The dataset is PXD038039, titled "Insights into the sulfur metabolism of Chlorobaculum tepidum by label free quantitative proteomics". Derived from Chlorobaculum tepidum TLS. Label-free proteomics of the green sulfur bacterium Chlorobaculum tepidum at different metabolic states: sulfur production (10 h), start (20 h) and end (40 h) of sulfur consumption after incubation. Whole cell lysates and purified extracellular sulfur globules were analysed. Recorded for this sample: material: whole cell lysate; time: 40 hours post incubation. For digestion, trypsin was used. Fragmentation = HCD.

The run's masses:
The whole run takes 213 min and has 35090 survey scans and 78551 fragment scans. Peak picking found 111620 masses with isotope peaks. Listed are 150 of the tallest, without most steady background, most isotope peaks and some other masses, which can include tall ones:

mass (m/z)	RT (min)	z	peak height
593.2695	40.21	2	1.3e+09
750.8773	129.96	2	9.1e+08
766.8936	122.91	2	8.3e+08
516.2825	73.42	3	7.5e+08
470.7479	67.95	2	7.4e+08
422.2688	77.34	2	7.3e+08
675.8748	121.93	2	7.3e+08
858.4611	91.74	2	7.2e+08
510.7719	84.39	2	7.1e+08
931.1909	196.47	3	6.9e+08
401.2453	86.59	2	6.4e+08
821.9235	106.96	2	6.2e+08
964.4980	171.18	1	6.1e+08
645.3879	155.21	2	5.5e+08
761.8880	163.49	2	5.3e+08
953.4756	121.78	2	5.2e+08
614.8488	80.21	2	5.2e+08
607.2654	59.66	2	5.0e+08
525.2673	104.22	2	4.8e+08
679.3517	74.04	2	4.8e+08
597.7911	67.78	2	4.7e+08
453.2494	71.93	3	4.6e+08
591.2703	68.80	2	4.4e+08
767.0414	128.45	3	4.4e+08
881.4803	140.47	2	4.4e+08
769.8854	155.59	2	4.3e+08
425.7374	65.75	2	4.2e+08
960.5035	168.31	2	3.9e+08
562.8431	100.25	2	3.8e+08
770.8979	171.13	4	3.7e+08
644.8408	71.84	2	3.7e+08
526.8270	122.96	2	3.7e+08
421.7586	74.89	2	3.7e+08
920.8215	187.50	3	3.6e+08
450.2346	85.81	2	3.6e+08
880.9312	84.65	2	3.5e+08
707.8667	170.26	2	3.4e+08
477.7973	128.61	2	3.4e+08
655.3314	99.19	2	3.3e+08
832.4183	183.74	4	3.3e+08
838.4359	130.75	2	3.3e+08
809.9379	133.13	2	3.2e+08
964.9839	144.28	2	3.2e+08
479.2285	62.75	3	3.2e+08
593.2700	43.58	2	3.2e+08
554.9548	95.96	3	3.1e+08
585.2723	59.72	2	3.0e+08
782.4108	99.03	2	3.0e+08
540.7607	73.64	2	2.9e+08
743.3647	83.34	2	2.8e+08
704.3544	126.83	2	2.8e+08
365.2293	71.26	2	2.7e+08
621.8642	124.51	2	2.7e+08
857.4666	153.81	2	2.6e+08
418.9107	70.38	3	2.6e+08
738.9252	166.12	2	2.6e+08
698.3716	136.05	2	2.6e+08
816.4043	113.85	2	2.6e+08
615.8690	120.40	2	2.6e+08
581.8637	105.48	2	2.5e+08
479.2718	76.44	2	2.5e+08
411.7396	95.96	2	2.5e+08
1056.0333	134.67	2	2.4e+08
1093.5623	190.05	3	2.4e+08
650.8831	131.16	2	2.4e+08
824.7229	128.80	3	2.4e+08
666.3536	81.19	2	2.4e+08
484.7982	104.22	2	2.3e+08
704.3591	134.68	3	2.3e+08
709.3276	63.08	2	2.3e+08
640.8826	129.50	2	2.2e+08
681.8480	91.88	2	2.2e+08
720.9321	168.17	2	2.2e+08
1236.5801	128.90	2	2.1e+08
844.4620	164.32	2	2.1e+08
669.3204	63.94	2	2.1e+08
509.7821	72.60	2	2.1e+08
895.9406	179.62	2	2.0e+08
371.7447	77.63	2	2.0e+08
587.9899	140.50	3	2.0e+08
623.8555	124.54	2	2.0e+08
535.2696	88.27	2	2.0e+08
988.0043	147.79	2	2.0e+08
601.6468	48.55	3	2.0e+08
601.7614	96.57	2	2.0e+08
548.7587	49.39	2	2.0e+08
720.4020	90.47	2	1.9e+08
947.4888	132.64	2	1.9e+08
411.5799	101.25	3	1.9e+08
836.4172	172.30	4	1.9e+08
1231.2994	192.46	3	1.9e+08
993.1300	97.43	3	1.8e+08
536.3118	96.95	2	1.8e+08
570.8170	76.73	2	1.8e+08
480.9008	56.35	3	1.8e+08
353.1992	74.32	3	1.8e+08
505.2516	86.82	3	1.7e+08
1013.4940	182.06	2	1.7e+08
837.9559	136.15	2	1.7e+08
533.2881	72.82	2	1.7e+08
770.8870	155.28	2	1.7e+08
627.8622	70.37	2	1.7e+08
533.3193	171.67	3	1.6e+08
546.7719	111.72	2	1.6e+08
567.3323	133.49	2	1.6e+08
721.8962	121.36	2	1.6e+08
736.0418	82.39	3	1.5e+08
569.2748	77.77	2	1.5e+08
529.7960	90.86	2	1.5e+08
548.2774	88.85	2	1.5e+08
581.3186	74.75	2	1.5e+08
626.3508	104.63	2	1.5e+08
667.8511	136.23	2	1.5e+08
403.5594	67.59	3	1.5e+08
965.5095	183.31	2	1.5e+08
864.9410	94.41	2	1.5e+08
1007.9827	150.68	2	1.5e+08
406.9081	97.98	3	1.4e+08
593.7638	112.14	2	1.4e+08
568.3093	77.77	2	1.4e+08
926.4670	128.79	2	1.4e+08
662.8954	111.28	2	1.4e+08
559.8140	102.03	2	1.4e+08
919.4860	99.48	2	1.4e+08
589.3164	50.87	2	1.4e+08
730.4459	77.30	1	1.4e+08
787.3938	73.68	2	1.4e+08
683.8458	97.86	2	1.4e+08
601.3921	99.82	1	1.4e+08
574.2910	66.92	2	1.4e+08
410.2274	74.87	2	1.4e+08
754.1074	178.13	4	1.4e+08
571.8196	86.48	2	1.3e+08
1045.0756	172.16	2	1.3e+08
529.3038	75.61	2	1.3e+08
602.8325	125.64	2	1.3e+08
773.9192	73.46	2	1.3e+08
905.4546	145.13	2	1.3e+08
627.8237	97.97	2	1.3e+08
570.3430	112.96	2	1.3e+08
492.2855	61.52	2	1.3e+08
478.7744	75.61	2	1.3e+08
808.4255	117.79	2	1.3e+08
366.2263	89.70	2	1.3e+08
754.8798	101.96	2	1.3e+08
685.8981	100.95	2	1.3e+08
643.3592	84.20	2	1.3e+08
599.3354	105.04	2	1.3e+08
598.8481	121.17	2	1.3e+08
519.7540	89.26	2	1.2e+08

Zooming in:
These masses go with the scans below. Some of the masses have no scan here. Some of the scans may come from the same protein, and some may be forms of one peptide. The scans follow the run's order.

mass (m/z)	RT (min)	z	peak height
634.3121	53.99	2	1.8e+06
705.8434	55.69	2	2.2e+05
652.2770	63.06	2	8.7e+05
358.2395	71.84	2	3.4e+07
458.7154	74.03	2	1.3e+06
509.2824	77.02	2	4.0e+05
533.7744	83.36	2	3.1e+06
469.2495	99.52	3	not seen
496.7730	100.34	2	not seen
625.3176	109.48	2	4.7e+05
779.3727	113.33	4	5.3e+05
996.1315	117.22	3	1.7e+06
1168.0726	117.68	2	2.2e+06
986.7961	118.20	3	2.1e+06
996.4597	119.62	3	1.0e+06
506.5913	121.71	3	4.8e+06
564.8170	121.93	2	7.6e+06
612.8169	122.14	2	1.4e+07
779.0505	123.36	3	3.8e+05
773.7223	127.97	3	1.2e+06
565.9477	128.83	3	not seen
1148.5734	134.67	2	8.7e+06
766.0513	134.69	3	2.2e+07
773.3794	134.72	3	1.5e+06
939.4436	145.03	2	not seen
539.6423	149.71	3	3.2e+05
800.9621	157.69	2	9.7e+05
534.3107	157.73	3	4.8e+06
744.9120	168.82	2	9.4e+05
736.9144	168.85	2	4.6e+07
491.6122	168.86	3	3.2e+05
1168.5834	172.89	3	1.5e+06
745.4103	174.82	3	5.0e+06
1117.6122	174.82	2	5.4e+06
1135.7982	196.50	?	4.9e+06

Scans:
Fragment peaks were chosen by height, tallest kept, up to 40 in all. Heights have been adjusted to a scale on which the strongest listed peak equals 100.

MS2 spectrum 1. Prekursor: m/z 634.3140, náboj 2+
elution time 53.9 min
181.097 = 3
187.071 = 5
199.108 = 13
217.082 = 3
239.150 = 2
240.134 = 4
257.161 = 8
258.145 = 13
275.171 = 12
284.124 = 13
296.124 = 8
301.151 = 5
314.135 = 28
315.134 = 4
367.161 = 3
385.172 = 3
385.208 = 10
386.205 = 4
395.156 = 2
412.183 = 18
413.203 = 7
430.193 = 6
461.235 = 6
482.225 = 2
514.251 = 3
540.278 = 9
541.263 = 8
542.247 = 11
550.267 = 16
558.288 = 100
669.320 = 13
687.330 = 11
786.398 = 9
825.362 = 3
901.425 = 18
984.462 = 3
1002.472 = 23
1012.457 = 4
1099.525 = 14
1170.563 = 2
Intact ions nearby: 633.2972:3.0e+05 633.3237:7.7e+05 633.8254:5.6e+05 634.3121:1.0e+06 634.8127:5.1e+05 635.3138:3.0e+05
Proposed peptide: PAPTDVEPGEQK (confidence 99%)
Protein: DUF541 domain-containing protein (CT1867, Q8KBC2)
What each peak is: 275.171 -> y2, 461.235 -> y4, 558.288 -> y5, 687.330 -> y6, 786.398 -> y7, 901.425 -> y8, 1002.472 -> y9, 1099.525 -> y10, 550.267 -> y10^2+, 1170.563 -> y11, 482.225 -> b5, 257.161 -> y2-18, 258.145 -> y2-17, 386.205 -> y3-18, 540.278 -> y5-18, 541.263 -> y5-17, 669.320 -> y6-18, 984.462 -> y9-18, 181.097 -> internal PT-18, 187.071 -> internal GE, 199.108 -> internal PT, 217.082 -> internal TD, 284.124 -> internal EPG, 296.124 -> internal PTD-18, 314.135 -> internal PTD, 385.172 -> internal APTD, 412.183 -> internal PGEQ, 413.203 -> internal PTDV, 542.247 -> internal PTDVE

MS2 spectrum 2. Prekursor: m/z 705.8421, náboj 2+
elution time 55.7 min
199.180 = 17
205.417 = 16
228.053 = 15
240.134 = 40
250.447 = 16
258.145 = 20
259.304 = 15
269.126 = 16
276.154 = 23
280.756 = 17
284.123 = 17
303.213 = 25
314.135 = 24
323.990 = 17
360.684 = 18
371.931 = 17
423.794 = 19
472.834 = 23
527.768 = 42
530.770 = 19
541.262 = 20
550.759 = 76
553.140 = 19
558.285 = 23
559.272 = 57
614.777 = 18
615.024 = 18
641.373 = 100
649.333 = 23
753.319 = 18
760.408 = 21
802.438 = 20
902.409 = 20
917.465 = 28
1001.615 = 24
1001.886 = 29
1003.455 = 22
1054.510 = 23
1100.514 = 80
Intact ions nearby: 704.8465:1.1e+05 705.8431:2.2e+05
Proposed peptide: AAPAPTDVEPGEQ(+0.98)K (confidence 85%)
Protein: DUF541 domain-containing protein (CT1867, Q8KBC2)
What each peak is: 276.154 -> y2, 559.272 -> y5, 902.409 -> y8, 1003.455 -> y9, 1100.514 -> y10, 550.759 -> y10^2+, 240.134 -> b3, 258.145 -> y2-18, 541.262 -> y5-18, 284.123 -> internal EPG, 314.135 -> internal PTD

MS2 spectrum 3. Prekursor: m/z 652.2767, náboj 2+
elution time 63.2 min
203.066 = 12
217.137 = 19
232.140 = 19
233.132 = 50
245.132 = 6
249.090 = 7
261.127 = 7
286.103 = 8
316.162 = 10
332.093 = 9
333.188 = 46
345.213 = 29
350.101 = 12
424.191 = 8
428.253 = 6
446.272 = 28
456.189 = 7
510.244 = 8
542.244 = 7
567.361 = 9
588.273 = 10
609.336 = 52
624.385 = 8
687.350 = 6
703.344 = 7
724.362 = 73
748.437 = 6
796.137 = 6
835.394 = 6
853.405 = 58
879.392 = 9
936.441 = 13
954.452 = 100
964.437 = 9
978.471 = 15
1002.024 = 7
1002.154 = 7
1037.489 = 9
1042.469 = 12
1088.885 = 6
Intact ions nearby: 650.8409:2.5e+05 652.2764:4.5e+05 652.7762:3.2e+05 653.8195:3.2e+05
Proposed peptide: DSM(+15.99)TEDYITGR (confidence 99%)
Protein: Phosphate import ATP-binding protein PstB (pstB, Q8KDZ5)
What each peak is: 232.140 -> y2, 333.188 -> y3, 446.272 -> y4, 609.336 -> y5, 724.362 -> y6, 853.405 -> y7, 954.452 -> y8, 203.066 -> b2, 350.101 -> b3, 316.162 -> y3-17, 835.394 -> y7-18, 936.441 -> y8-18, 1037.489 -> y9-64, 542.244 -> y9-18^2+, 286.103 -> b3-64, 332.093 -> b3-18, 249.090 -> internal M(+15.99)T

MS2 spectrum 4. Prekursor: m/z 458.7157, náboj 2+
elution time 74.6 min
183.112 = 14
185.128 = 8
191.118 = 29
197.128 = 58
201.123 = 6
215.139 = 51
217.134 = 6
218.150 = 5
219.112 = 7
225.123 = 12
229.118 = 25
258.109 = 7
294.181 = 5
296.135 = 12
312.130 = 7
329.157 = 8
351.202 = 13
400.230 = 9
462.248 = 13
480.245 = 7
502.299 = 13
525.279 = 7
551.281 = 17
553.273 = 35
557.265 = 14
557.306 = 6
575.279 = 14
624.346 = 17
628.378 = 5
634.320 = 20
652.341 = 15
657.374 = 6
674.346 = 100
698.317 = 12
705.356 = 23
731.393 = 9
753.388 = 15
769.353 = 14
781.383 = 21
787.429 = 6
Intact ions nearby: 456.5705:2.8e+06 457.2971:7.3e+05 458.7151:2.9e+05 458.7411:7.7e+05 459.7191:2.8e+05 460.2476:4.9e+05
Proposed peptide: FAM(+15.99)AEGFK (confidence 99%)
Protein: DUF541 domain-containing protein (CT1867, Q8KBC2)
What each peak is: 294.181 -> y2, 351.202 -> y3, 480.245 -> y4, 551.281 -> y5, 698.317 -> y6, 769.353 -> y7, 219.112 -> b2, 634.320 -> y6-64, 705.356 -> y7-64, 191.118 -> a2

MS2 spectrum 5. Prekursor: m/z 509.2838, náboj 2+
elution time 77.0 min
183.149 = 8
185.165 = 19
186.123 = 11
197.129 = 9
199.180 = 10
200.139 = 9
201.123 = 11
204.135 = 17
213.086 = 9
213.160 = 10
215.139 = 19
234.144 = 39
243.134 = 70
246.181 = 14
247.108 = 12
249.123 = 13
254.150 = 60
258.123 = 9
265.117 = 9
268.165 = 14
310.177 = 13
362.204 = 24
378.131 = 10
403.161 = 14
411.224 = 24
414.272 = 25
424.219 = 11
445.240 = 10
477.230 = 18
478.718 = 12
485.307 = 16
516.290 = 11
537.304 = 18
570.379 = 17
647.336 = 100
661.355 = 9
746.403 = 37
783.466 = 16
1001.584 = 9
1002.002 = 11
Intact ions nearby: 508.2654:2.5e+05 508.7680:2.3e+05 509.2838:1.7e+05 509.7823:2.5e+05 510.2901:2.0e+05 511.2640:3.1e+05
Proposed peptide: ASLVGLN(+0.98)GTGK (confidence 99%)
Protein: ABC transporter, ATP-binding protein (CT0375, Q8KFF2)
What each peak is: 204.135 -> y2, 362.204 -> y4, 477.230 -> y5, 647.336 -> y7, 746.403 -> y8, 186.123 -> y2-18, 254.150 -> b3-18

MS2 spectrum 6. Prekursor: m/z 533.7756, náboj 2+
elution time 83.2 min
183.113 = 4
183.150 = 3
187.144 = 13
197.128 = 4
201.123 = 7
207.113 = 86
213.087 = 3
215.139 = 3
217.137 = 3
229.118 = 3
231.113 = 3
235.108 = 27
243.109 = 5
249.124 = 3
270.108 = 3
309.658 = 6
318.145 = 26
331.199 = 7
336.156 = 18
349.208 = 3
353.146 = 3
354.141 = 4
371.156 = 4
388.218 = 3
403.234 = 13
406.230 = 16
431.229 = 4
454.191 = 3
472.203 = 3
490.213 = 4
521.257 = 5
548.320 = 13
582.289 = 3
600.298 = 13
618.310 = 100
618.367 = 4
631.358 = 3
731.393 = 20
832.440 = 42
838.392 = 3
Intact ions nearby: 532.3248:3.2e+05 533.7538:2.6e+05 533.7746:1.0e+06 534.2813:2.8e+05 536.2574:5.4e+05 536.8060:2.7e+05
Proposed peptide: SFTLPDGTTK (confidence 99%)
Protein: ABC transporter, ATP-binding protein (CT0375, Q8KFF2)
What each peak is: 349.208 -> y3, 406.230 -> y4, 521.257 -> y5, 618.310 -> y6, 309.658 -> y6^2+, 731.393 -> y7, 832.440 -> y8, 235.108 -> b2, 336.156 -> b3, 331.199 -> y3-18, 388.218 -> y4-18, 600.298 -> y6-18, 318.145 -> b3-18, 431.229 -> b4-18, 207.113 -> a2, 187.144 -> internal TL-28, 197.128 -> internal TL-18, 213.087 -> internal PD, 215.139 -> internal TL, 231.113 -> internal FT-18, 249.124 -> internal FT, 270.108 -> internal PDG, 371.156 -> internal PDGT, 472.203 -> internal PDGTT

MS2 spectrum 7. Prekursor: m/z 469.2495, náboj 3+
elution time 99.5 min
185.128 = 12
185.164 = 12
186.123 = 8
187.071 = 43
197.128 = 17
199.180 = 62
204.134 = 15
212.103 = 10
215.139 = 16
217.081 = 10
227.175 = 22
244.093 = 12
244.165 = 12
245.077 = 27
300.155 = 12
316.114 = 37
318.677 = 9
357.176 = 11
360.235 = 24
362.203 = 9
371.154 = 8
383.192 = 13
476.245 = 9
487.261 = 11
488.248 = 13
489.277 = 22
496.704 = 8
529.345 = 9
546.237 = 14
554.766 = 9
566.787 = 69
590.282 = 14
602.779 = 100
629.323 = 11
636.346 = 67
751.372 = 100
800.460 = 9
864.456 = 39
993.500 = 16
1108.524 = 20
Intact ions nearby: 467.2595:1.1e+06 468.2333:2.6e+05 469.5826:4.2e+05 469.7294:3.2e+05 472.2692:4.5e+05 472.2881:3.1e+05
Proposed peptide: ILADEIDFEGKR (confidence 99%)
Protein: ABC transporter, ATP-binding protein (CT0375, Q8KFF2)
What each peak is: 360.235 -> y3, 489.277 -> y4, 636.346 -> y5, 318.677 -> y5^2+, 751.372 -> y6, 864.456 -> y7, 993.500 -> y8, 1108.524 -> y9, 554.766 -> y9^2+, 590.282 -> y10^2+, 227.175 -> b2, 488.248 -> y8-18^2+, 199.180 -> a2, 185.128 -> internal LA, 186.123 -> internal GK, 187.071 -> internal AD, 217.081 -> internal DE-28, 245.077 -> internal DE, 300.155 -> internal LAD, 316.114 -> internal ADE

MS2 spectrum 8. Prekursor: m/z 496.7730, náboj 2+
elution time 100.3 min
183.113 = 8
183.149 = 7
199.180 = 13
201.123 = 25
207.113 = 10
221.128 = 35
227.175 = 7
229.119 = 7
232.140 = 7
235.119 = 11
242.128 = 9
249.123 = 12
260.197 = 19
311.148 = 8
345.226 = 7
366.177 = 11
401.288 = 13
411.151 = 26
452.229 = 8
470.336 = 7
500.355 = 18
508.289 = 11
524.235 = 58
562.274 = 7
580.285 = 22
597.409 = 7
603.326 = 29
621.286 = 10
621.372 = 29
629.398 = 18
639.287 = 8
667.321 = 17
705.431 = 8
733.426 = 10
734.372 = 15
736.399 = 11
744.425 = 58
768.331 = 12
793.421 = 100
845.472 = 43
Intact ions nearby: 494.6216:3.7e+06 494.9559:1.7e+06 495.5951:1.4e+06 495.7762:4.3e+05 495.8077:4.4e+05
Proposed peptide: FTDEVLLR (confidence 99%)
Protein: Phosphate import ATP-binding protein PstB (pstB, Q8KDZ5)
What each peak is: 401.288 -> y3, 500.355 -> y4, 629.398 -> y5, 744.425 -> y6, 845.472 -> y7, 249.123 -> b2, 221.128 -> a2
Likely also present: SIGDIYLGR, charge 2, m/z 497.27; its peaks: 201.123 -> b2, 232.140 -> y2, 345.226 -> y3, 508.289 -> y4, 621.372 -> y5, 736.399 -> y6, 793.421 -> y7

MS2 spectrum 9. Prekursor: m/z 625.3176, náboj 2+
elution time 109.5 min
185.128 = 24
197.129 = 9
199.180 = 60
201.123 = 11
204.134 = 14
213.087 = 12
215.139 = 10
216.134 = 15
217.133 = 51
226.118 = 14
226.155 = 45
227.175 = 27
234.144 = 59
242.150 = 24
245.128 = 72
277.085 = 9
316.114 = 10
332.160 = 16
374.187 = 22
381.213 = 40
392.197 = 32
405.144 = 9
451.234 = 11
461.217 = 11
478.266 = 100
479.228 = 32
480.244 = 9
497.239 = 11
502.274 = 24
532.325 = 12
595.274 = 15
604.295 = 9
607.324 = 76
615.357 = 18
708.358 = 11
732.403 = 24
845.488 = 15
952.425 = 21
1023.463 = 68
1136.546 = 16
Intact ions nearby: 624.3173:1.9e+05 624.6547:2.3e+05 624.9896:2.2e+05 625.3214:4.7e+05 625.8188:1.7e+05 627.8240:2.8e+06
Compared with scan 7, the neutral mass is about 156.11 Da lighter. Shared peaks include that scan's b2. Shifted by that mass: that scan's y3 to 204.134 (y2 here), y5 to 480.244 (y4 here), y6 to 595.274 (y5 here), y7 to 708.358 (y6 here), y9 to 952.425 (y8 here).
Proposed peptide: ILADEIDFEGK (confidence 99%)
Protein: ABC transporter, ATP-binding protein (CT0375, Q8KFF2)
What each peak is: 204.134 -> y2, 480.244 -> y4, 595.274 -> y5, 708.358 -> y6, 952.425 -> y8, 1023.463 -> y9, 1136.546 -> y10, 227.175 -> b2, 199.180 -> a2, 316.114 -> internal ADE

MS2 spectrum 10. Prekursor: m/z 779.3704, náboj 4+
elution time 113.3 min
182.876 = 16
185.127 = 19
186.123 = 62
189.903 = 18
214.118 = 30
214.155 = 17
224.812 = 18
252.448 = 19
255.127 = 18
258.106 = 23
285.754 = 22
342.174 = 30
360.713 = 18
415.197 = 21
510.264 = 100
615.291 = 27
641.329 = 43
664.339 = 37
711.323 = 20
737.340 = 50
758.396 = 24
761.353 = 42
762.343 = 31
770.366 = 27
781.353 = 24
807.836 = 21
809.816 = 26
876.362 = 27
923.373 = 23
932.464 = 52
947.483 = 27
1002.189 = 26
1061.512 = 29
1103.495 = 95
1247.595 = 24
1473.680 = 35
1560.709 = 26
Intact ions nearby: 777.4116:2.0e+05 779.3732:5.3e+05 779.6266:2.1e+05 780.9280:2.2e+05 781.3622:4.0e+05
Proposed peptide: KVGISSADASSTSYTVSPEWEWNSANGKR (confidence 60%)
Protein: DUF541 domain-containing protein (CT1867, Q8KBC2), if the peptide is right
What each peak is: 932.464 -> y8, 1061.512 -> y9, 1247.595 -> y10, 1473.680 -> y12, 737.340 -> y12^2+, 1560.709 -> y13, 758.396 -> b8, 615.291 -> y10-18^2+, 258.106 -> internal ADA

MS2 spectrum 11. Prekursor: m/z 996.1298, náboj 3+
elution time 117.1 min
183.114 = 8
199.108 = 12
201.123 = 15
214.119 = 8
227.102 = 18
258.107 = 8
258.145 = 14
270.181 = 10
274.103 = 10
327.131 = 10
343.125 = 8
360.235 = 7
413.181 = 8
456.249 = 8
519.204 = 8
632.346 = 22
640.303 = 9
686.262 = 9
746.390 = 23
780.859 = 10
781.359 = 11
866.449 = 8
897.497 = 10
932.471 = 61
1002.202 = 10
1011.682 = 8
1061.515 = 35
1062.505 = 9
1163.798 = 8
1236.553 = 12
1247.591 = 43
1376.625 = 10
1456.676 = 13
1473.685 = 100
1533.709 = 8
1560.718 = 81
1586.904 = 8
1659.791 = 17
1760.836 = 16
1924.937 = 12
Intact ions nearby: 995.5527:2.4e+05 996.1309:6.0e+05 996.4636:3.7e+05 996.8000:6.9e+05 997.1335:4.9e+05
Proposed peptide: VGISSADASSTSYTVSPEWEWNSANGKR (confidence 90%)
Protein: DUF541 domain-containing protein (CT1867, Q8KBC2)
What each peak is: 360.235 -> y3, 632.346 -> y6, 746.390 -> y7, 932.471 -> y8, 1061.515 -> y9, 1247.591 -> y10, 1376.625 -> y11, 1473.685 -> y12, 1560.718 -> y13, 780.859 -> y13^2+, 1659.791 -> y14, 1760.836 -> y15, 1236.553 -> y22^2+, 270.181 -> b3, 183.114 -> internal IS-18, 199.108 -> internal PE-28, 201.123 -> internal IS, 227.102 -> internal PE, 258.107 -> internal ADA, 258.145 -> internal GIS, 274.103 -> internal SAD, 413.181 -> internal PEW, 781.359 -> y13^2+ iso1

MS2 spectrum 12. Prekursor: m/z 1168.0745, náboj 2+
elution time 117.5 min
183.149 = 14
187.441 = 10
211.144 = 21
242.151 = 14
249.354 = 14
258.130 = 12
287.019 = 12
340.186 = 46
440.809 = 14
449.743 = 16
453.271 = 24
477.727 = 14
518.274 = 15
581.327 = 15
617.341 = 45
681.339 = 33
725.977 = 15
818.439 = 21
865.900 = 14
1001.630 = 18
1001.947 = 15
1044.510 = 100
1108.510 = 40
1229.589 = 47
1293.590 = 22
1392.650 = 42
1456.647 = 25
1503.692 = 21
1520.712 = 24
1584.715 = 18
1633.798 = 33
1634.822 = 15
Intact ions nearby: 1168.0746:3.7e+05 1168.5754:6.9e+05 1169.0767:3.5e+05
Proposed peptide: LGQPLELQYGQPQSDYPVM(+15.99)R (confidence 90%)
Protein: DUF541 domain-containing protein (CT1867, Q8KBC2)
What each peak is: 518.274 -> y4, 681.339 -> y5, 1108.510 -> y9, 1293.590 -> y11, 1456.647 -> y12, 1584.715 -> y13, 617.341 -> y5-64, 1044.510 -> y9-64, 1229.589 -> y11-64, 1392.650 -> y12-64, 1520.712 -> y13-64, 1633.798 -> y14-64

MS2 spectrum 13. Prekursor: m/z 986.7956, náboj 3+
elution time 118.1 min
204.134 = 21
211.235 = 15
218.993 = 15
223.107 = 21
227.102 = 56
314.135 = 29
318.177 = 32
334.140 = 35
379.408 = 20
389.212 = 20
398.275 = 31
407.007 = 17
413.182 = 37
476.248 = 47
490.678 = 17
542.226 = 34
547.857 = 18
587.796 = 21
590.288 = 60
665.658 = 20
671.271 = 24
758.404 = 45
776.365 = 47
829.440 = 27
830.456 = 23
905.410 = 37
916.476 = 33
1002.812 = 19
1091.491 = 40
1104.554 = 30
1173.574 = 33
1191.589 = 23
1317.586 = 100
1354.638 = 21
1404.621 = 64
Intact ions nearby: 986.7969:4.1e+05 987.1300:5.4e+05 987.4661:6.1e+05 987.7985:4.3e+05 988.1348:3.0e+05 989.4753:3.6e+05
Proposed peptide: KVGISSADASSTSYTVSPEWEWNSANGK (confidence 99%)
Protein: DUF541 domain-containing protein (CT1867, Q8KBC2)
What each peak is: 204.134 -> y2, 318.177 -> y3, 389.212 -> y4, 476.248 -> y5, 590.288 -> y6, 776.365 -> y7, 905.410 -> y8, 1091.491 -> y9, 1317.586 -> y11, 1404.621 -> y12, 398.275 -> b4, 758.404 -> b8, 829.440 -> b9, 916.476 -> b10, 1104.554 -> b12, 1191.589 -> b13, 1354.638 -> b14, 1173.574 -> b13-18, 227.102 -> internal PE, 314.135 -> internal SPE, 413.182 -> internal PEW, 542.226 -> internal PEWE

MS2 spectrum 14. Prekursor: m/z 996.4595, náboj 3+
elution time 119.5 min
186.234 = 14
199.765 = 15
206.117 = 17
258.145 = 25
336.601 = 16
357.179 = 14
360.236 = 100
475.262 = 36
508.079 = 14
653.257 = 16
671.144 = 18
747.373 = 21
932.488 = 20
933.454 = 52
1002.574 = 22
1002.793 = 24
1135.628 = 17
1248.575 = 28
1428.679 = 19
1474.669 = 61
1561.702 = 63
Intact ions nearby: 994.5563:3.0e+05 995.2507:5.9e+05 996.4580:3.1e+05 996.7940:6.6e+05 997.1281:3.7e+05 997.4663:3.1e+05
Against scan 11, this peptide measures about 0.99 Da heavier. Shared peaks include scan 11's y3. Moved by the same mass: that scan's y7 to 747.373, y8 to 933.454, y10 to 1248.575, y12 to 1474.669, y13 to 1561.702.
Proposed peptide: VGISSADASSTSYTVSPEWEWNSAN(+0.98)GKR (confidence 85%)
Protein: DUF541 domain-containing protein (CT1867, Q8KBC2)
What each peak is: 360.236 -> y3, 475.262 -> y4, 747.373 -> y7, 933.454 -> y8, 1248.575 -> y10, 1474.669 -> y12, 1561.702 -> y13, 258.145 -> internal GIS

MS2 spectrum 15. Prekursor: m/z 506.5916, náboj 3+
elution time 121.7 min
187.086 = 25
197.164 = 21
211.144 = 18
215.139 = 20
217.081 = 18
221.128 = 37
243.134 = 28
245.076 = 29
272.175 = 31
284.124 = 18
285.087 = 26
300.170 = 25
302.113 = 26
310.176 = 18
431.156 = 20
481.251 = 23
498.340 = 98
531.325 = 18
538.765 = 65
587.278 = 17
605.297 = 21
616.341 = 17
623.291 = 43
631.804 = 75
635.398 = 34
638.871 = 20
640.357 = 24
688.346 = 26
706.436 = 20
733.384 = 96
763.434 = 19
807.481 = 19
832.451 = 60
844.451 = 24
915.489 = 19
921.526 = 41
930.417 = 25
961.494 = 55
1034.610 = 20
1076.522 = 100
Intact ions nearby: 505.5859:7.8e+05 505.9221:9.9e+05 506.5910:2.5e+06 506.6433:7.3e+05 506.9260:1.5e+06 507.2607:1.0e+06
Proposed peptide: AALWDEVSDRLDK (confidence 99%)
Protein: Phosphate import ATP-binding protein PstB (pstB, Q8KDZ5)
What each peak is: 531.325 -> y4, 733.384 -> y6, 832.451 -> y7, 961.494 -> y8, 481.251 -> y8^2+, 1076.522 -> y9, 538.765 -> y9^2+, 631.804 -> y10^2+, 688.346 -> y11^2+, 623.291 -> y10-17^2+, 217.081 -> internal DE-28, 245.076 -> internal DE, 272.175 -> internal LW-28, 300.170 -> internal LW, 302.113 -> internal WD, 431.156 -> internal WDE
Likely also present: KILEINTAHPIIR, charge 3, m/z 506.64; its peaks: 498.340 -> y4, 635.398 -> y5, 706.436 -> y6, 807.481 -> y7, 921.526 -> y8, 1034.610 -> y9

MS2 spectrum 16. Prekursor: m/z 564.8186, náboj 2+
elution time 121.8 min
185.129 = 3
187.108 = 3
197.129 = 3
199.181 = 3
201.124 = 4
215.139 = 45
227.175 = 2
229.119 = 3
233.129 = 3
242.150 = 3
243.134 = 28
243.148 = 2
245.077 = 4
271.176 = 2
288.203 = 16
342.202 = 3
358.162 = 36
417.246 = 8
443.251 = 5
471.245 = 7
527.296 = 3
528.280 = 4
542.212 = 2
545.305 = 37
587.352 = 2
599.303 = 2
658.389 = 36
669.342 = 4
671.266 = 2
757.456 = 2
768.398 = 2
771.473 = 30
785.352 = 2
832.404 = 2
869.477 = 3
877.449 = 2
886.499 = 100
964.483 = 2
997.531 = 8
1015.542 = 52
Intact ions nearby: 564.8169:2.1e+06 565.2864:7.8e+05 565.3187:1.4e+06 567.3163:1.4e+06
Proposed peptide: IEDLIQELR (confidence 99%)
Protein: Phosphate import ATP-binding protein PstB (pstB, Q8KDZ5)
What each peak is: 288.203 -> y2, 417.246 -> y3, 545.305 -> y4, 658.389 -> y5, 771.473 -> y6, 886.499 -> y7, 1015.542 -> y8, 243.134 -> b2, 358.162 -> b3, 471.245 -> b4, 271.176 -> y2-17, 527.296 -> y4-18, 528.280 -> y4-17, 869.477 -> y7-17, 997.531 -> y8-18, 215.139 -> a2, 443.251 -> a4, 199.181 -> internal LI-28, 201.124 -> internal DL-28, 227.175 -> internal LI, 229.119 -> internal DL, 242.150 -> internal IQ, 245.077 -> internal ED, 342.202 -> internal DLI

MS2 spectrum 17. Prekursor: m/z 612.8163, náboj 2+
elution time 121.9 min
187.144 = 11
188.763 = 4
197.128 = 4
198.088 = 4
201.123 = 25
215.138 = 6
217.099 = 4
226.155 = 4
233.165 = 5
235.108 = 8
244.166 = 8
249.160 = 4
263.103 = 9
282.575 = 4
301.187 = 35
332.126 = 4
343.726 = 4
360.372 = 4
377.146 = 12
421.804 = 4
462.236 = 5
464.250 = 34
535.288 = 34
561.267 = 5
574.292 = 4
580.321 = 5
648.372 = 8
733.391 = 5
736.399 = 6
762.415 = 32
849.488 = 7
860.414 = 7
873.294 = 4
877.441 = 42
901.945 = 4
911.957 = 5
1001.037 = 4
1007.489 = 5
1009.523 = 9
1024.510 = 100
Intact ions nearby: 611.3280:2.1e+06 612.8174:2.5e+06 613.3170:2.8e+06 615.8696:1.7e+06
Proposed peptide: SIFDNIAYGPK (confidence 99%)
Protein: Phosphate import ATP-binding protein PstB (pstB, Q8KDZ5)
What each peak is: 244.166 -> y2, 301.187 -> y3, 464.250 -> y4, 535.288 -> y5, 648.372 -> y6, 762.415 -> y7, 877.441 -> y8, 1024.510 -> y9, 201.123 -> b2, 226.155 -> y2-18, 860.414 -> y8-17, 1007.489 -> y9-17, 235.108 -> internal AY, 263.103 -> internal FD, 377.146 -> internal FDN, 462.236 -> internal NIAY

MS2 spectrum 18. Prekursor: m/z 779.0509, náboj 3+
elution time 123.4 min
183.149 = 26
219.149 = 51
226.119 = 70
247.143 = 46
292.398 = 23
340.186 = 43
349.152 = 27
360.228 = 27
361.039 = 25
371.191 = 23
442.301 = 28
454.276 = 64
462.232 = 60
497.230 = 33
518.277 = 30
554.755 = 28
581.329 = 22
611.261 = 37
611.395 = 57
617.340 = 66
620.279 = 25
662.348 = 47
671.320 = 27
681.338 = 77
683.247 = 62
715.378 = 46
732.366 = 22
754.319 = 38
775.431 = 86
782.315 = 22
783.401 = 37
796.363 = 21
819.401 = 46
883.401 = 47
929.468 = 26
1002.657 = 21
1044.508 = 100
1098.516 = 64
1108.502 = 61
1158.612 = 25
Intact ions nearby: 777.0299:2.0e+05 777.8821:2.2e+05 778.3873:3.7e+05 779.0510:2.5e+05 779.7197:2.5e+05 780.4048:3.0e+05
Same neutral mass as scan 12, at another charge, but 6 min later. Recurring here: that scan's y4, y5 and y9.
Proposed peptide: LGQPLELQYGQPQSDYPVM(+15.99)R (confidence 90%)
Protein: DUF541 domain-containing protein (CT1867, Q8KBC2)
What each peak is: 518.277 -> y4, 681.338 -> y5, 796.363 -> y6, 883.401 -> y7, 1108.502 -> y9, 554.755 -> y9^2+, 454.276 -> y4-64, 617.340 -> y5-64, 732.366 -> y6-64, 819.401 -> y7-64, 497.230 -> y8-18^2+, 1044.508 -> y9-64

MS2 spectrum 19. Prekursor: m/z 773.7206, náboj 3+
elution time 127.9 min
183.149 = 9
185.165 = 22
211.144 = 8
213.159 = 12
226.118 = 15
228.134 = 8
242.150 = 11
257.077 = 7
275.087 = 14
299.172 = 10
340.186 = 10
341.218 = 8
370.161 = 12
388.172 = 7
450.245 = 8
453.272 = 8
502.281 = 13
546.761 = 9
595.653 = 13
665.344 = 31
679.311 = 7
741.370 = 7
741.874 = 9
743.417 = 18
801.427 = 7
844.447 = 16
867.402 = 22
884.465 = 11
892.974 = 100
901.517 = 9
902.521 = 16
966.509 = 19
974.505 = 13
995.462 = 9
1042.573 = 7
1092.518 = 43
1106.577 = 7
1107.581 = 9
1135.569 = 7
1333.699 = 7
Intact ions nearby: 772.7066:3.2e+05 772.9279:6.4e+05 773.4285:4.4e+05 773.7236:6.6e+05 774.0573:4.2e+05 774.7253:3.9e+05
Compared with scan 18, this peptide measures about 15.99 Da lighter. Shifted by that mass, divided by the ion's charge: scan 18's y4 to 502.281, y5 to 665.344, y7 to 867.402, y9 to 1092.518, y9^2+ to 546.761.
Proposed peptide: LGQPLELQYGQPQSDYPVMR (confidence 90%)
Protein: DUF541 domain-containing protein (CT1867, Q8KBC2)
What each peak is: 502.281 -> y4, 665.344 -> y5, 867.402 -> y7, 995.462 -> y8, 1092.518 -> y9, 546.761 -> y9^2+, 299.172 -> b3, 340.186 -> internal PLE, 453.272 -> internal PLEL

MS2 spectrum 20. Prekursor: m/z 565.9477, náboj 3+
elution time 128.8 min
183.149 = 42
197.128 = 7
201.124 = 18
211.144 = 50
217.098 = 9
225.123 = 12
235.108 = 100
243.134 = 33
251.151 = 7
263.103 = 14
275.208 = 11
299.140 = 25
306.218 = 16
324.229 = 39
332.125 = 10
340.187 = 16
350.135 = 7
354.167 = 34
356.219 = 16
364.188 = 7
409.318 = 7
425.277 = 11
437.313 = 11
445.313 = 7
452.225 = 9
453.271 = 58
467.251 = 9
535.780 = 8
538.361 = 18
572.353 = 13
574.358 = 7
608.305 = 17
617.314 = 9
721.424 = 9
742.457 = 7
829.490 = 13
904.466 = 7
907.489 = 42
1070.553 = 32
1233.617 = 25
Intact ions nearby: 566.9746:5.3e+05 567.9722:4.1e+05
Proposed peptide: DFSIYYGEFEAVKK (confidence 99%)
Protein: Phosphate import ATP-binding protein PstB (pstB, Q8KDZ5)
What each peak is: 275.208 -> y2, 445.313 -> y4, 574.358 -> y5, 721.424 -> y6, 907.489 -> y8, 1070.553 -> y9, 535.780 -> y9^2+, 1233.617 -> y10, 617.314 -> y10^2+, 263.103 -> b2, 350.135 -> b3, 608.305 -> y10-18^2+, 332.125 -> b3-18, 235.108 -> a2, 364.188 -> internal SIY

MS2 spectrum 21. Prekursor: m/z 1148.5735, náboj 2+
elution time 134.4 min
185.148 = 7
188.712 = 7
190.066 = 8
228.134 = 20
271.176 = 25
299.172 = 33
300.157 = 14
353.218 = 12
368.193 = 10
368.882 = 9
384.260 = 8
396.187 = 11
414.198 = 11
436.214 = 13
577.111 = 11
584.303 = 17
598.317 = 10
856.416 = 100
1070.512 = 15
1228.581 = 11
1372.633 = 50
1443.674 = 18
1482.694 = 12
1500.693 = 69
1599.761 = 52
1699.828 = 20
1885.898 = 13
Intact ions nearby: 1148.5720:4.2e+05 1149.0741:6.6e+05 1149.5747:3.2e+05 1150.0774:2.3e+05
Proposed peptide: LGGAIDAVVGAGSGTVDGLSYSSSR (confidence 90%)
Protein: DUF541 domain-containing protein (CT1867, Q8KBC2)
What each peak is: 436.214 -> y4, 856.416 -> y8, 1070.512 -> y10, 1228.581 -> y12, 1372.633 -> y14, 1443.674 -> y15, 1500.693 -> y16, 1599.761 -> y17, 228.134 -> b3, 299.172 -> b4, 598.317 -> b7, 1482.694 -> y16-18, 271.176 -> a4, 300.157 -> internal AID

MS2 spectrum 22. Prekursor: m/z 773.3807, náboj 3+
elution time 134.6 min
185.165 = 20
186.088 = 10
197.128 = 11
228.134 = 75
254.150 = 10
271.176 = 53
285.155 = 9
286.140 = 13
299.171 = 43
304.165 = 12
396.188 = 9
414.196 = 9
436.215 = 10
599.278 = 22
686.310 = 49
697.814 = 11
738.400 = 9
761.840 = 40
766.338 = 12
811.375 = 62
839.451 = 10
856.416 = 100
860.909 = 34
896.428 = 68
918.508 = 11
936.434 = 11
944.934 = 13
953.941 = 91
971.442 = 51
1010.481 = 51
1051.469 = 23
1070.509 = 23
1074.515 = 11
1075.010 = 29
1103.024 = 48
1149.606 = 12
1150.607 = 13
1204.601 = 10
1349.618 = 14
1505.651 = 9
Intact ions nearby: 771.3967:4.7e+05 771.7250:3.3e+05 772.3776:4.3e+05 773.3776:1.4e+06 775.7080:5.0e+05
Proposed peptide: no peptide assigned

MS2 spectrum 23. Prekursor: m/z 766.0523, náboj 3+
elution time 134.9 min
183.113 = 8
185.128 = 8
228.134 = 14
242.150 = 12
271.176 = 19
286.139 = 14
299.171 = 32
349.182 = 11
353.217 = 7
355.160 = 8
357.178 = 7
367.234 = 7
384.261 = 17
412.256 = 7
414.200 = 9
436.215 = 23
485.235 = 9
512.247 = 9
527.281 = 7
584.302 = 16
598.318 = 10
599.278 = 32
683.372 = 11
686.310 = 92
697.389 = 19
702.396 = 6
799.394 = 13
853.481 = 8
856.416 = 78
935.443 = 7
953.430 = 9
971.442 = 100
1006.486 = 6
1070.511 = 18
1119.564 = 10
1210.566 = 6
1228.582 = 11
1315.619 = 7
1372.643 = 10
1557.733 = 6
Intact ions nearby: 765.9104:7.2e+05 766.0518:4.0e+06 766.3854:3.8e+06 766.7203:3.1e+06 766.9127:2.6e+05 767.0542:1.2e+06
Same neutral mass as scan 21, in a different charge state. The peaks in common include scan 21's b3, b4, b7, y4, y8, y10, y12 and y14.
Proposed peptide: LGGAIDAVVGAGSGTVDGLSYSSSR (confidence 99%)
Protein: DUF541 domain-containing protein (CT1867, Q8KBC2)
What each peak is: 349.182 -> y3, 436.215 -> y4, 599.278 -> y5, 686.310 -> y6, 799.394 -> y7, 856.416 -> y8, 971.442 -> y9, 1070.511 -> y10, 1228.582 -> y12, 1315.619 -> y13, 1372.643 -> y14, 228.134 -> b3, 299.171 -> b4, 412.256 -> b5, 527.281 -> b6, 598.318 -> b7, 697.389 -> b8, 853.481 -> b10, 953.430 -> y9-18, 1210.566 -> y12-18, 271.176 -> a4, 384.261 -> a5, 185.128 -> internal AI, 242.150 -> internal GAI, 286.139 -> internal DAV, 357.178 -> internal GAID

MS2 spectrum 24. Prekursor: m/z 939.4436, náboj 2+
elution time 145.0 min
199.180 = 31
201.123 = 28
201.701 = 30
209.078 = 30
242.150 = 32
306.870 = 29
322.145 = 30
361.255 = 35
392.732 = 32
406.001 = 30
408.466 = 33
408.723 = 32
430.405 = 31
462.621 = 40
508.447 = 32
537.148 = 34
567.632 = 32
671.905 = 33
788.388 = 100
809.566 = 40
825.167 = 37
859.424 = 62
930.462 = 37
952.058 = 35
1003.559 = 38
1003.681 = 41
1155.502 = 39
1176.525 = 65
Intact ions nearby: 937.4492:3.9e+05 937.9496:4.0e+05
Proposed peptide: SILQEMMDAAPTSEAQR (confidence 90%)
Protein: ABC transporter, ATP-binding protein (CT0375, Q8KFF2)
What each peak is: 788.388 -> y7, 859.424 -> y8, 930.462 -> y9, 1176.525 -> y11, 201.123 -> b2

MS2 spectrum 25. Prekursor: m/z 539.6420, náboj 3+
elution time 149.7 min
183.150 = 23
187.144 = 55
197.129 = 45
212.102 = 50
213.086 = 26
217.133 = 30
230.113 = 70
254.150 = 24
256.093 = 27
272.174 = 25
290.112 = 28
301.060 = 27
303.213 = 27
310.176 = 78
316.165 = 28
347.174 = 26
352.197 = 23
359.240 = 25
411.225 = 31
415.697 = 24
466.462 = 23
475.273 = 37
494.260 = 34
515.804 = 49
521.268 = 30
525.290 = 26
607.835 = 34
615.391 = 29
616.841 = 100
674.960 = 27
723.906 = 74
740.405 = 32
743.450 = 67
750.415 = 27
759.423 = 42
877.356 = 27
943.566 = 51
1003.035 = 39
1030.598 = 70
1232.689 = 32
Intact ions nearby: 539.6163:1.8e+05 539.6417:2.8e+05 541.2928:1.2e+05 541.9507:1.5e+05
Proposed peptide: VATLW(+15.99)SSLQQALRK (confidence 90%)
Protein: DUF541 domain-containing protein (CT1867, Q8KBC2)
What each peak is: 303.213 -> y2, 615.391 -> y5, 743.450 -> y6, 943.566 -> y8, 1030.598 -> y9, 515.804 -> y9^2+, 616.841 -> y10^2+, 723.906 -> y12^2+, 759.423 -> y13^2+, 607.835 -> y10-18^2+, 750.415 -> y13-18^2+, 254.150 -> b3-18, 290.112 -> internal W(+15.99)S, 316.165 -> internal LW(+15.99)

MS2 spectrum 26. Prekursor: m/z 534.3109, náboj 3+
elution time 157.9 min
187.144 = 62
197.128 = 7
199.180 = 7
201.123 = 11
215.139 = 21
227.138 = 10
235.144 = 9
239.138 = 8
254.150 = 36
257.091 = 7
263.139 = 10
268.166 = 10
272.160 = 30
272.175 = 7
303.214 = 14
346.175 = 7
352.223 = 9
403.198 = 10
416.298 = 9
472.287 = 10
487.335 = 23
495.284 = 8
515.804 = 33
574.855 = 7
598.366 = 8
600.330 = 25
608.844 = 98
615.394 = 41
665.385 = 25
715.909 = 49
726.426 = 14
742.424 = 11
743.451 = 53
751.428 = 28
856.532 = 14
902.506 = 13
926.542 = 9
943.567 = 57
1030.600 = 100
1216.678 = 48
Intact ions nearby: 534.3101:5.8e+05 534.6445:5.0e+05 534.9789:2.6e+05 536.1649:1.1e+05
Relative to scan 25, this peptide measures about 15.99 Da lighter. Recurring here: scan 25's y2, y5, y6, y8, y9 and y9^2+. Moved by the same mass, divided by the ion's charge: scan 25's y10^2+ to 608.844, y12^2+ to 715.909, y13^2+ to 751.428.
Proposed peptide: VATLWSSLQQALRK (confidence 99%)
Protein: DUF541 domain-containing protein (CT1867, Q8KBC2)
What each peak is: 303.214 -> y2, 416.298 -> y3, 487.335 -> y4, 615.394 -> y5, 743.451 -> y6, 856.532 -> y7, 943.567 -> y8, 472.287 -> y8^2+, 1030.600 -> y9, 515.804 -> y9^2+, 1216.678 -> y10, 608.844 -> y10^2+, 665.385 -> y11^2+, 715.909 -> y12^2+, 751.428 -> y13^2+, 272.160 -> b3, 598.366 -> y5-17, 726.426 -> y6-17, 926.542 -> y8-17, 600.330 -> y10-17^2+, 742.424 -> y13-18^2+, 254.150 -> b3-18, 187.144 -> internal TL-28, 197.128 -> internal TL-18, 201.123 -> internal SL, 215.139 -> internal TL

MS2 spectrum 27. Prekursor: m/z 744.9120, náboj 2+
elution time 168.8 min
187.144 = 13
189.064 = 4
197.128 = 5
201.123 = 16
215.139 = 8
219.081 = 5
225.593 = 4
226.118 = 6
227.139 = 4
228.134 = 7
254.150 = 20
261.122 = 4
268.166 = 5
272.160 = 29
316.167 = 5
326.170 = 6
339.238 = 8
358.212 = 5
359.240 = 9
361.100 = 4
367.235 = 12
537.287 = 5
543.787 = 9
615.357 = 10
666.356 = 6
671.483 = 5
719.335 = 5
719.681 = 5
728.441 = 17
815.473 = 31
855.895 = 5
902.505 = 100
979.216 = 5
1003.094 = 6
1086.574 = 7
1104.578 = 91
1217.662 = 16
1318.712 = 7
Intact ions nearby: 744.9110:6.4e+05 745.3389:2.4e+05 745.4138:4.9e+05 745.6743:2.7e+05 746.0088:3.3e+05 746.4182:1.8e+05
Against scan 25, the neutral mass is about 128.09 Da lighter. Moved by the same mass: that scan's y6 to 615.357 (y5 here), y8 to 815.473 (y7 here), y9 to 902.505 (y8 here).
Proposed peptide: VATLW(+15.99)SSLQQALR (confidence 90%)
Protein: DUF541 domain-containing protein (CT1867, Q8KBC2)
What each peak is: 359.240 -> y3, 615.357 -> y5, 728.441 -> y6, 815.473 -> y7, 902.505 -> y8, 1104.578 -> y9, 1217.662 -> y10, 1318.712 -> y11, 272.160 -> b3, 1086.574 -> y9-18, 543.787 -> y9-18^2+, 254.150 -> b3-18, 367.235 -> b4-18, 187.144 -> internal TL-28, 197.128 -> internal TL-18, 201.123 -> internal SL, 215.139 -> internal TL, 316.167 -> internal LW(+15.99)

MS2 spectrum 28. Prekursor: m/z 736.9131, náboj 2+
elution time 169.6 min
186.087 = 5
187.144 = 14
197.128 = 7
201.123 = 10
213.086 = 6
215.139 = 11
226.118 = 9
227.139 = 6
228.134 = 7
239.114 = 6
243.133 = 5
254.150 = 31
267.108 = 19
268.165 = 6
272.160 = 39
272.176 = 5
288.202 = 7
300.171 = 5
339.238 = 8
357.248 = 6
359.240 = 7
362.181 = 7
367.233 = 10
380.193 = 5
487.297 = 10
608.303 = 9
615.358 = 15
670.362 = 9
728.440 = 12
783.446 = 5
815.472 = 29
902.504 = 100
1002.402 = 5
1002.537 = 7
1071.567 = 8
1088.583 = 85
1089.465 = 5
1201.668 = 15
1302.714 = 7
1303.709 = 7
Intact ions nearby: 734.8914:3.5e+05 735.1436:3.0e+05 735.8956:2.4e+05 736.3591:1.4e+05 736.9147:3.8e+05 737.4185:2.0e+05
Relative to scan 27, this peptide measures about 16.00 Da lighter. Shared peaks include scan 27's b3, y3, y5, y6, y7 and y8. Moved by the same mass: that scan's y9 to 1088.583, y10 to 1201.668, y11 to 1302.714.
Proposed peptide: VATLWSSLQQALR (confidence 99%)
Protein: DUF541 domain-containing protein (CT1867, Q8KBC2)
What each peak is: 288.202 -> y2, 359.240 -> y3, 487.297 -> y4, 615.358 -> y5, 728.440 -> y6, 815.472 -> y7, 902.504 -> y8, 1088.583 -> y9, 1201.668 -> y10, 1302.714 -> y11, 272.160 -> b3, 254.150 -> b3-18, 367.233 -> b4-18, 187.144 -> internal TL-28, 197.128 -> internal TL-18, 201.123 -> internal SL, 215.139 -> internal TL, 272.176 -> internal LW-28, 300.171 -> internal LW, 1303.709 -> y11 iso1

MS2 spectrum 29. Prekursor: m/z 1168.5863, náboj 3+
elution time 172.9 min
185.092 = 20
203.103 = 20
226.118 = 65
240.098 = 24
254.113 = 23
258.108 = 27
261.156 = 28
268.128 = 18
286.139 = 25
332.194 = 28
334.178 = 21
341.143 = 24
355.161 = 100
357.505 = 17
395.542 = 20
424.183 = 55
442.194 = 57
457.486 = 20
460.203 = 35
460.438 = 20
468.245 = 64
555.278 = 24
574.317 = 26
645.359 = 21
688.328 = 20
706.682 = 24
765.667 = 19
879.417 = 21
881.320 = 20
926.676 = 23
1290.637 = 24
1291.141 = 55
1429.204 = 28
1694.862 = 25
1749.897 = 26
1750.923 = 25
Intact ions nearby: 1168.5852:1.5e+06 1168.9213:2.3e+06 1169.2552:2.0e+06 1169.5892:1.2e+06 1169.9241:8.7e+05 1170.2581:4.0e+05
Proposed peptide: SSTTTIGYLPQEISFEGDLDKTALQYALEANK (confidence 60%)
Protein: ABC transporter, ATP-binding protein (CT0375, Q8KFF2), if the peptide is right
What each peak is: 261.156 -> y2, 332.194 -> y3, 574.317 -> y5, 645.359 -> y6, 1749.897 -> y16, 1290.637 -> y23^2+, 258.108 -> b3-18, 460.203 -> b5-18, 1291.141 -> y23^2+ iso1

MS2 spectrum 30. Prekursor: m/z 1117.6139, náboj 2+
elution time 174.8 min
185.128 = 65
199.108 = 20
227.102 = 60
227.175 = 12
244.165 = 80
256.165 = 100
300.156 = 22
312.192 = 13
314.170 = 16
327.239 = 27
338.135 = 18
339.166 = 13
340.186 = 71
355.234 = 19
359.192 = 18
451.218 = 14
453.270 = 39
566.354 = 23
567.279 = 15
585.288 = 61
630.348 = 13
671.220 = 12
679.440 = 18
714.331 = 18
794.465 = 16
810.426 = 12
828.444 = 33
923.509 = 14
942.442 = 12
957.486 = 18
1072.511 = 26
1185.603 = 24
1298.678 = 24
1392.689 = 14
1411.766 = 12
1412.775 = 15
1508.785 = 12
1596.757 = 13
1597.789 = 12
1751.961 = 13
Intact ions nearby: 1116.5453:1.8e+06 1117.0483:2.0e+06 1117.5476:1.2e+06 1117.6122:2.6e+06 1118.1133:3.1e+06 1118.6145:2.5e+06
Proposed peptide: ALAVEPEILLLDEPTSALDPK (confidence 99%)
Protein: Phosphate import ATP-binding protein PstB (pstB, Q8KDZ5)
What each peak is: 244.165 -> y2, 359.192 -> y3, 630.348 -> y6, 828.444 -> y8, 957.486 -> y9, 1072.511 -> y10, 1185.603 -> y11, 1298.678 -> y12, 1411.766 -> y13, 185.128 -> b2, 256.165 -> b3, 355.234 -> b4, 327.239 -> a4, 199.108 -> internal PT, 227.102 -> internal EP, 227.175 -> internal IL, 300.156 -> internal AVE, 340.186 -> internal PEI, 453.270 -> internal PEIL, 566.354 -> internal PEILL, 585.288 -> internal PTSALD, 679.440 -> internal PEILLL, 1412.775 -> y13 iso1

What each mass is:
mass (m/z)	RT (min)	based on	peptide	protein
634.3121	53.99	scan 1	PAPTDVEPGEQK	DUF541 domain-containing protein (Q8KBC2)
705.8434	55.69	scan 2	AAPAPTDVEPGEQ(+0.98)K	DUF541 domain-containing protein (Q8KBC2)
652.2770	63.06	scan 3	DSM(+15.99)TEDYITGR	pstB
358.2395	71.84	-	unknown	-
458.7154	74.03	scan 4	FAM(+15.99)AEGFK	DUF541 domain-containing protein (Q8KBC2)
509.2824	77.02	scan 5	ASLVGLN(+0.98)GTGK	ABC transporter, ATP-binding protein (Q8KFF2)
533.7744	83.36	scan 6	SFTLPDGTTK	ABC transporter, ATP-binding protein (Q8KFF2)
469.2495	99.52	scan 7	ILADEIDFEGKR	ABC transporter, ATP-binding protein (Q8KFF2)
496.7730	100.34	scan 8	FTDEVLLR	pstB
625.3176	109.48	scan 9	ILADEIDFEGK	ABC transporter, ATP-binding protein (Q8KFF2)
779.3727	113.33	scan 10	KVGISSADASSTSYTVSPEWEWNSANGKR (uncertain)	DUF541 domain-containing protein (Q8KBC2), if the peptide is right
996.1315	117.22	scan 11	VGISSADASSTSYTVSPEWEWNSANGKR	DUF541 domain-containing protein (Q8KBC2)
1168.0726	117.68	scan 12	LGQPLELQYGQPQSDYPVM(+15.99)R	DUF541 domain-containing protein (Q8KBC2)
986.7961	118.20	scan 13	KVGISSADASSTSYTVSPEWEWNSANGK	DUF541 domain-containing protein (Q8KBC2)
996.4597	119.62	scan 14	VGISSADASSTSYTVSPEWEWNSAN(+0.98)GKR	DUF541 domain-containing protein (Q8KBC2)
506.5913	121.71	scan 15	AALWDEVSDRLDK	pstB
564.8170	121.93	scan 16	IEDLIQELR	pstB
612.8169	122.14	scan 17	SIFDNIAYGPK	pstB
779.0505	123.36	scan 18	LGQPLELQYGQPQSDYPVM(+15.99)R	DUF541 domain-containing protein (Q8KBC2)
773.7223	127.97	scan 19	LGQPLELQYGQPQSDYPVMR	DUF541 domain-containing protein (Q8KBC2)
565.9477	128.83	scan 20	DFSIYYGEFEAVKK	pstB
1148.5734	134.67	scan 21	LGGAIDAVVGAGSGTVDGLSYSSSR	DUF541 domain-containing protein (Q8KBC2)
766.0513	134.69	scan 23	LGGAIDAVVGAGSGTVDGLSYSSSR	DUF541 domain-containing protein (Q8KBC2)
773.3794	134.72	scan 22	unknown	-
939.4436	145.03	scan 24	SILQEMMDAAPTSEAQR	ABC transporter, ATP-binding protein (Q8KFF2)
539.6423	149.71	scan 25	VATLW(+15.99)SSLQQALRK	DUF541 domain-containing protein (Q8KBC2)
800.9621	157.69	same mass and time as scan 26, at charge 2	VATLWSSLQQALRK	DUF541 domain-containing protein (Q8KBC2)
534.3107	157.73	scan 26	VATLWSSLQQALRK	DUF541 domain-containing protein (Q8KBC2)
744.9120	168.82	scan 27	VATLW(+15.99)SSLQQALR	DUF541 domain-containing protein (Q8KBC2)
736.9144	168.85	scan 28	VATLWSSLQQALR	DUF541 domain-containing protein (Q8KBC2)
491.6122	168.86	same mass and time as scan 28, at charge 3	VATLWSSLQQALR	DUF541 domain-containing protein (Q8KBC2)
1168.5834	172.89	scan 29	SSTTTIGYLPQEISFEGDLDKTALQYALEANK (uncertain)	ABC transporter, ATP-binding protein (Q8KFF2), if the peptide is right
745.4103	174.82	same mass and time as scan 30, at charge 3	ALAVEPEILLLDEPTSALDPK	pstB
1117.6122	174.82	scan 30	ALAVEPEILLLDEPTSALDPK	pstB
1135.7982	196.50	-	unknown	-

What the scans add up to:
- Scans 1, 2, 4, 11, 12, 13, 14, 18, 19, 21, 23, 25, 26, 27 and 28: 9 peptides of DUF541 domain-containing protein (CT1867, Q8KBC2). These scans cover residues 57-98, 119-143 and 174-215 of its 232 residues. Scan 10 may belong here too.
- Scans 3, 8, 15, 16, 17, 20 and 30: 7 peptides of Phosphate import ATP-binding protein PstB (pstB, Q8KDZ5). These scans cover residues 44-57, 112-119, 135-145, 166-178, 196-216, 221-229 and 274-284 of its 286 residues.
- Scans 5, 6, 7, 9 and 24: 5 peptides of ABC transporter, ATP-binding protein (CT0375, Q8KFF2). These scans cover residues 30-40, 344-353, 385-396 and 420-436 of its 651 residues. Scan 29 may belong here too.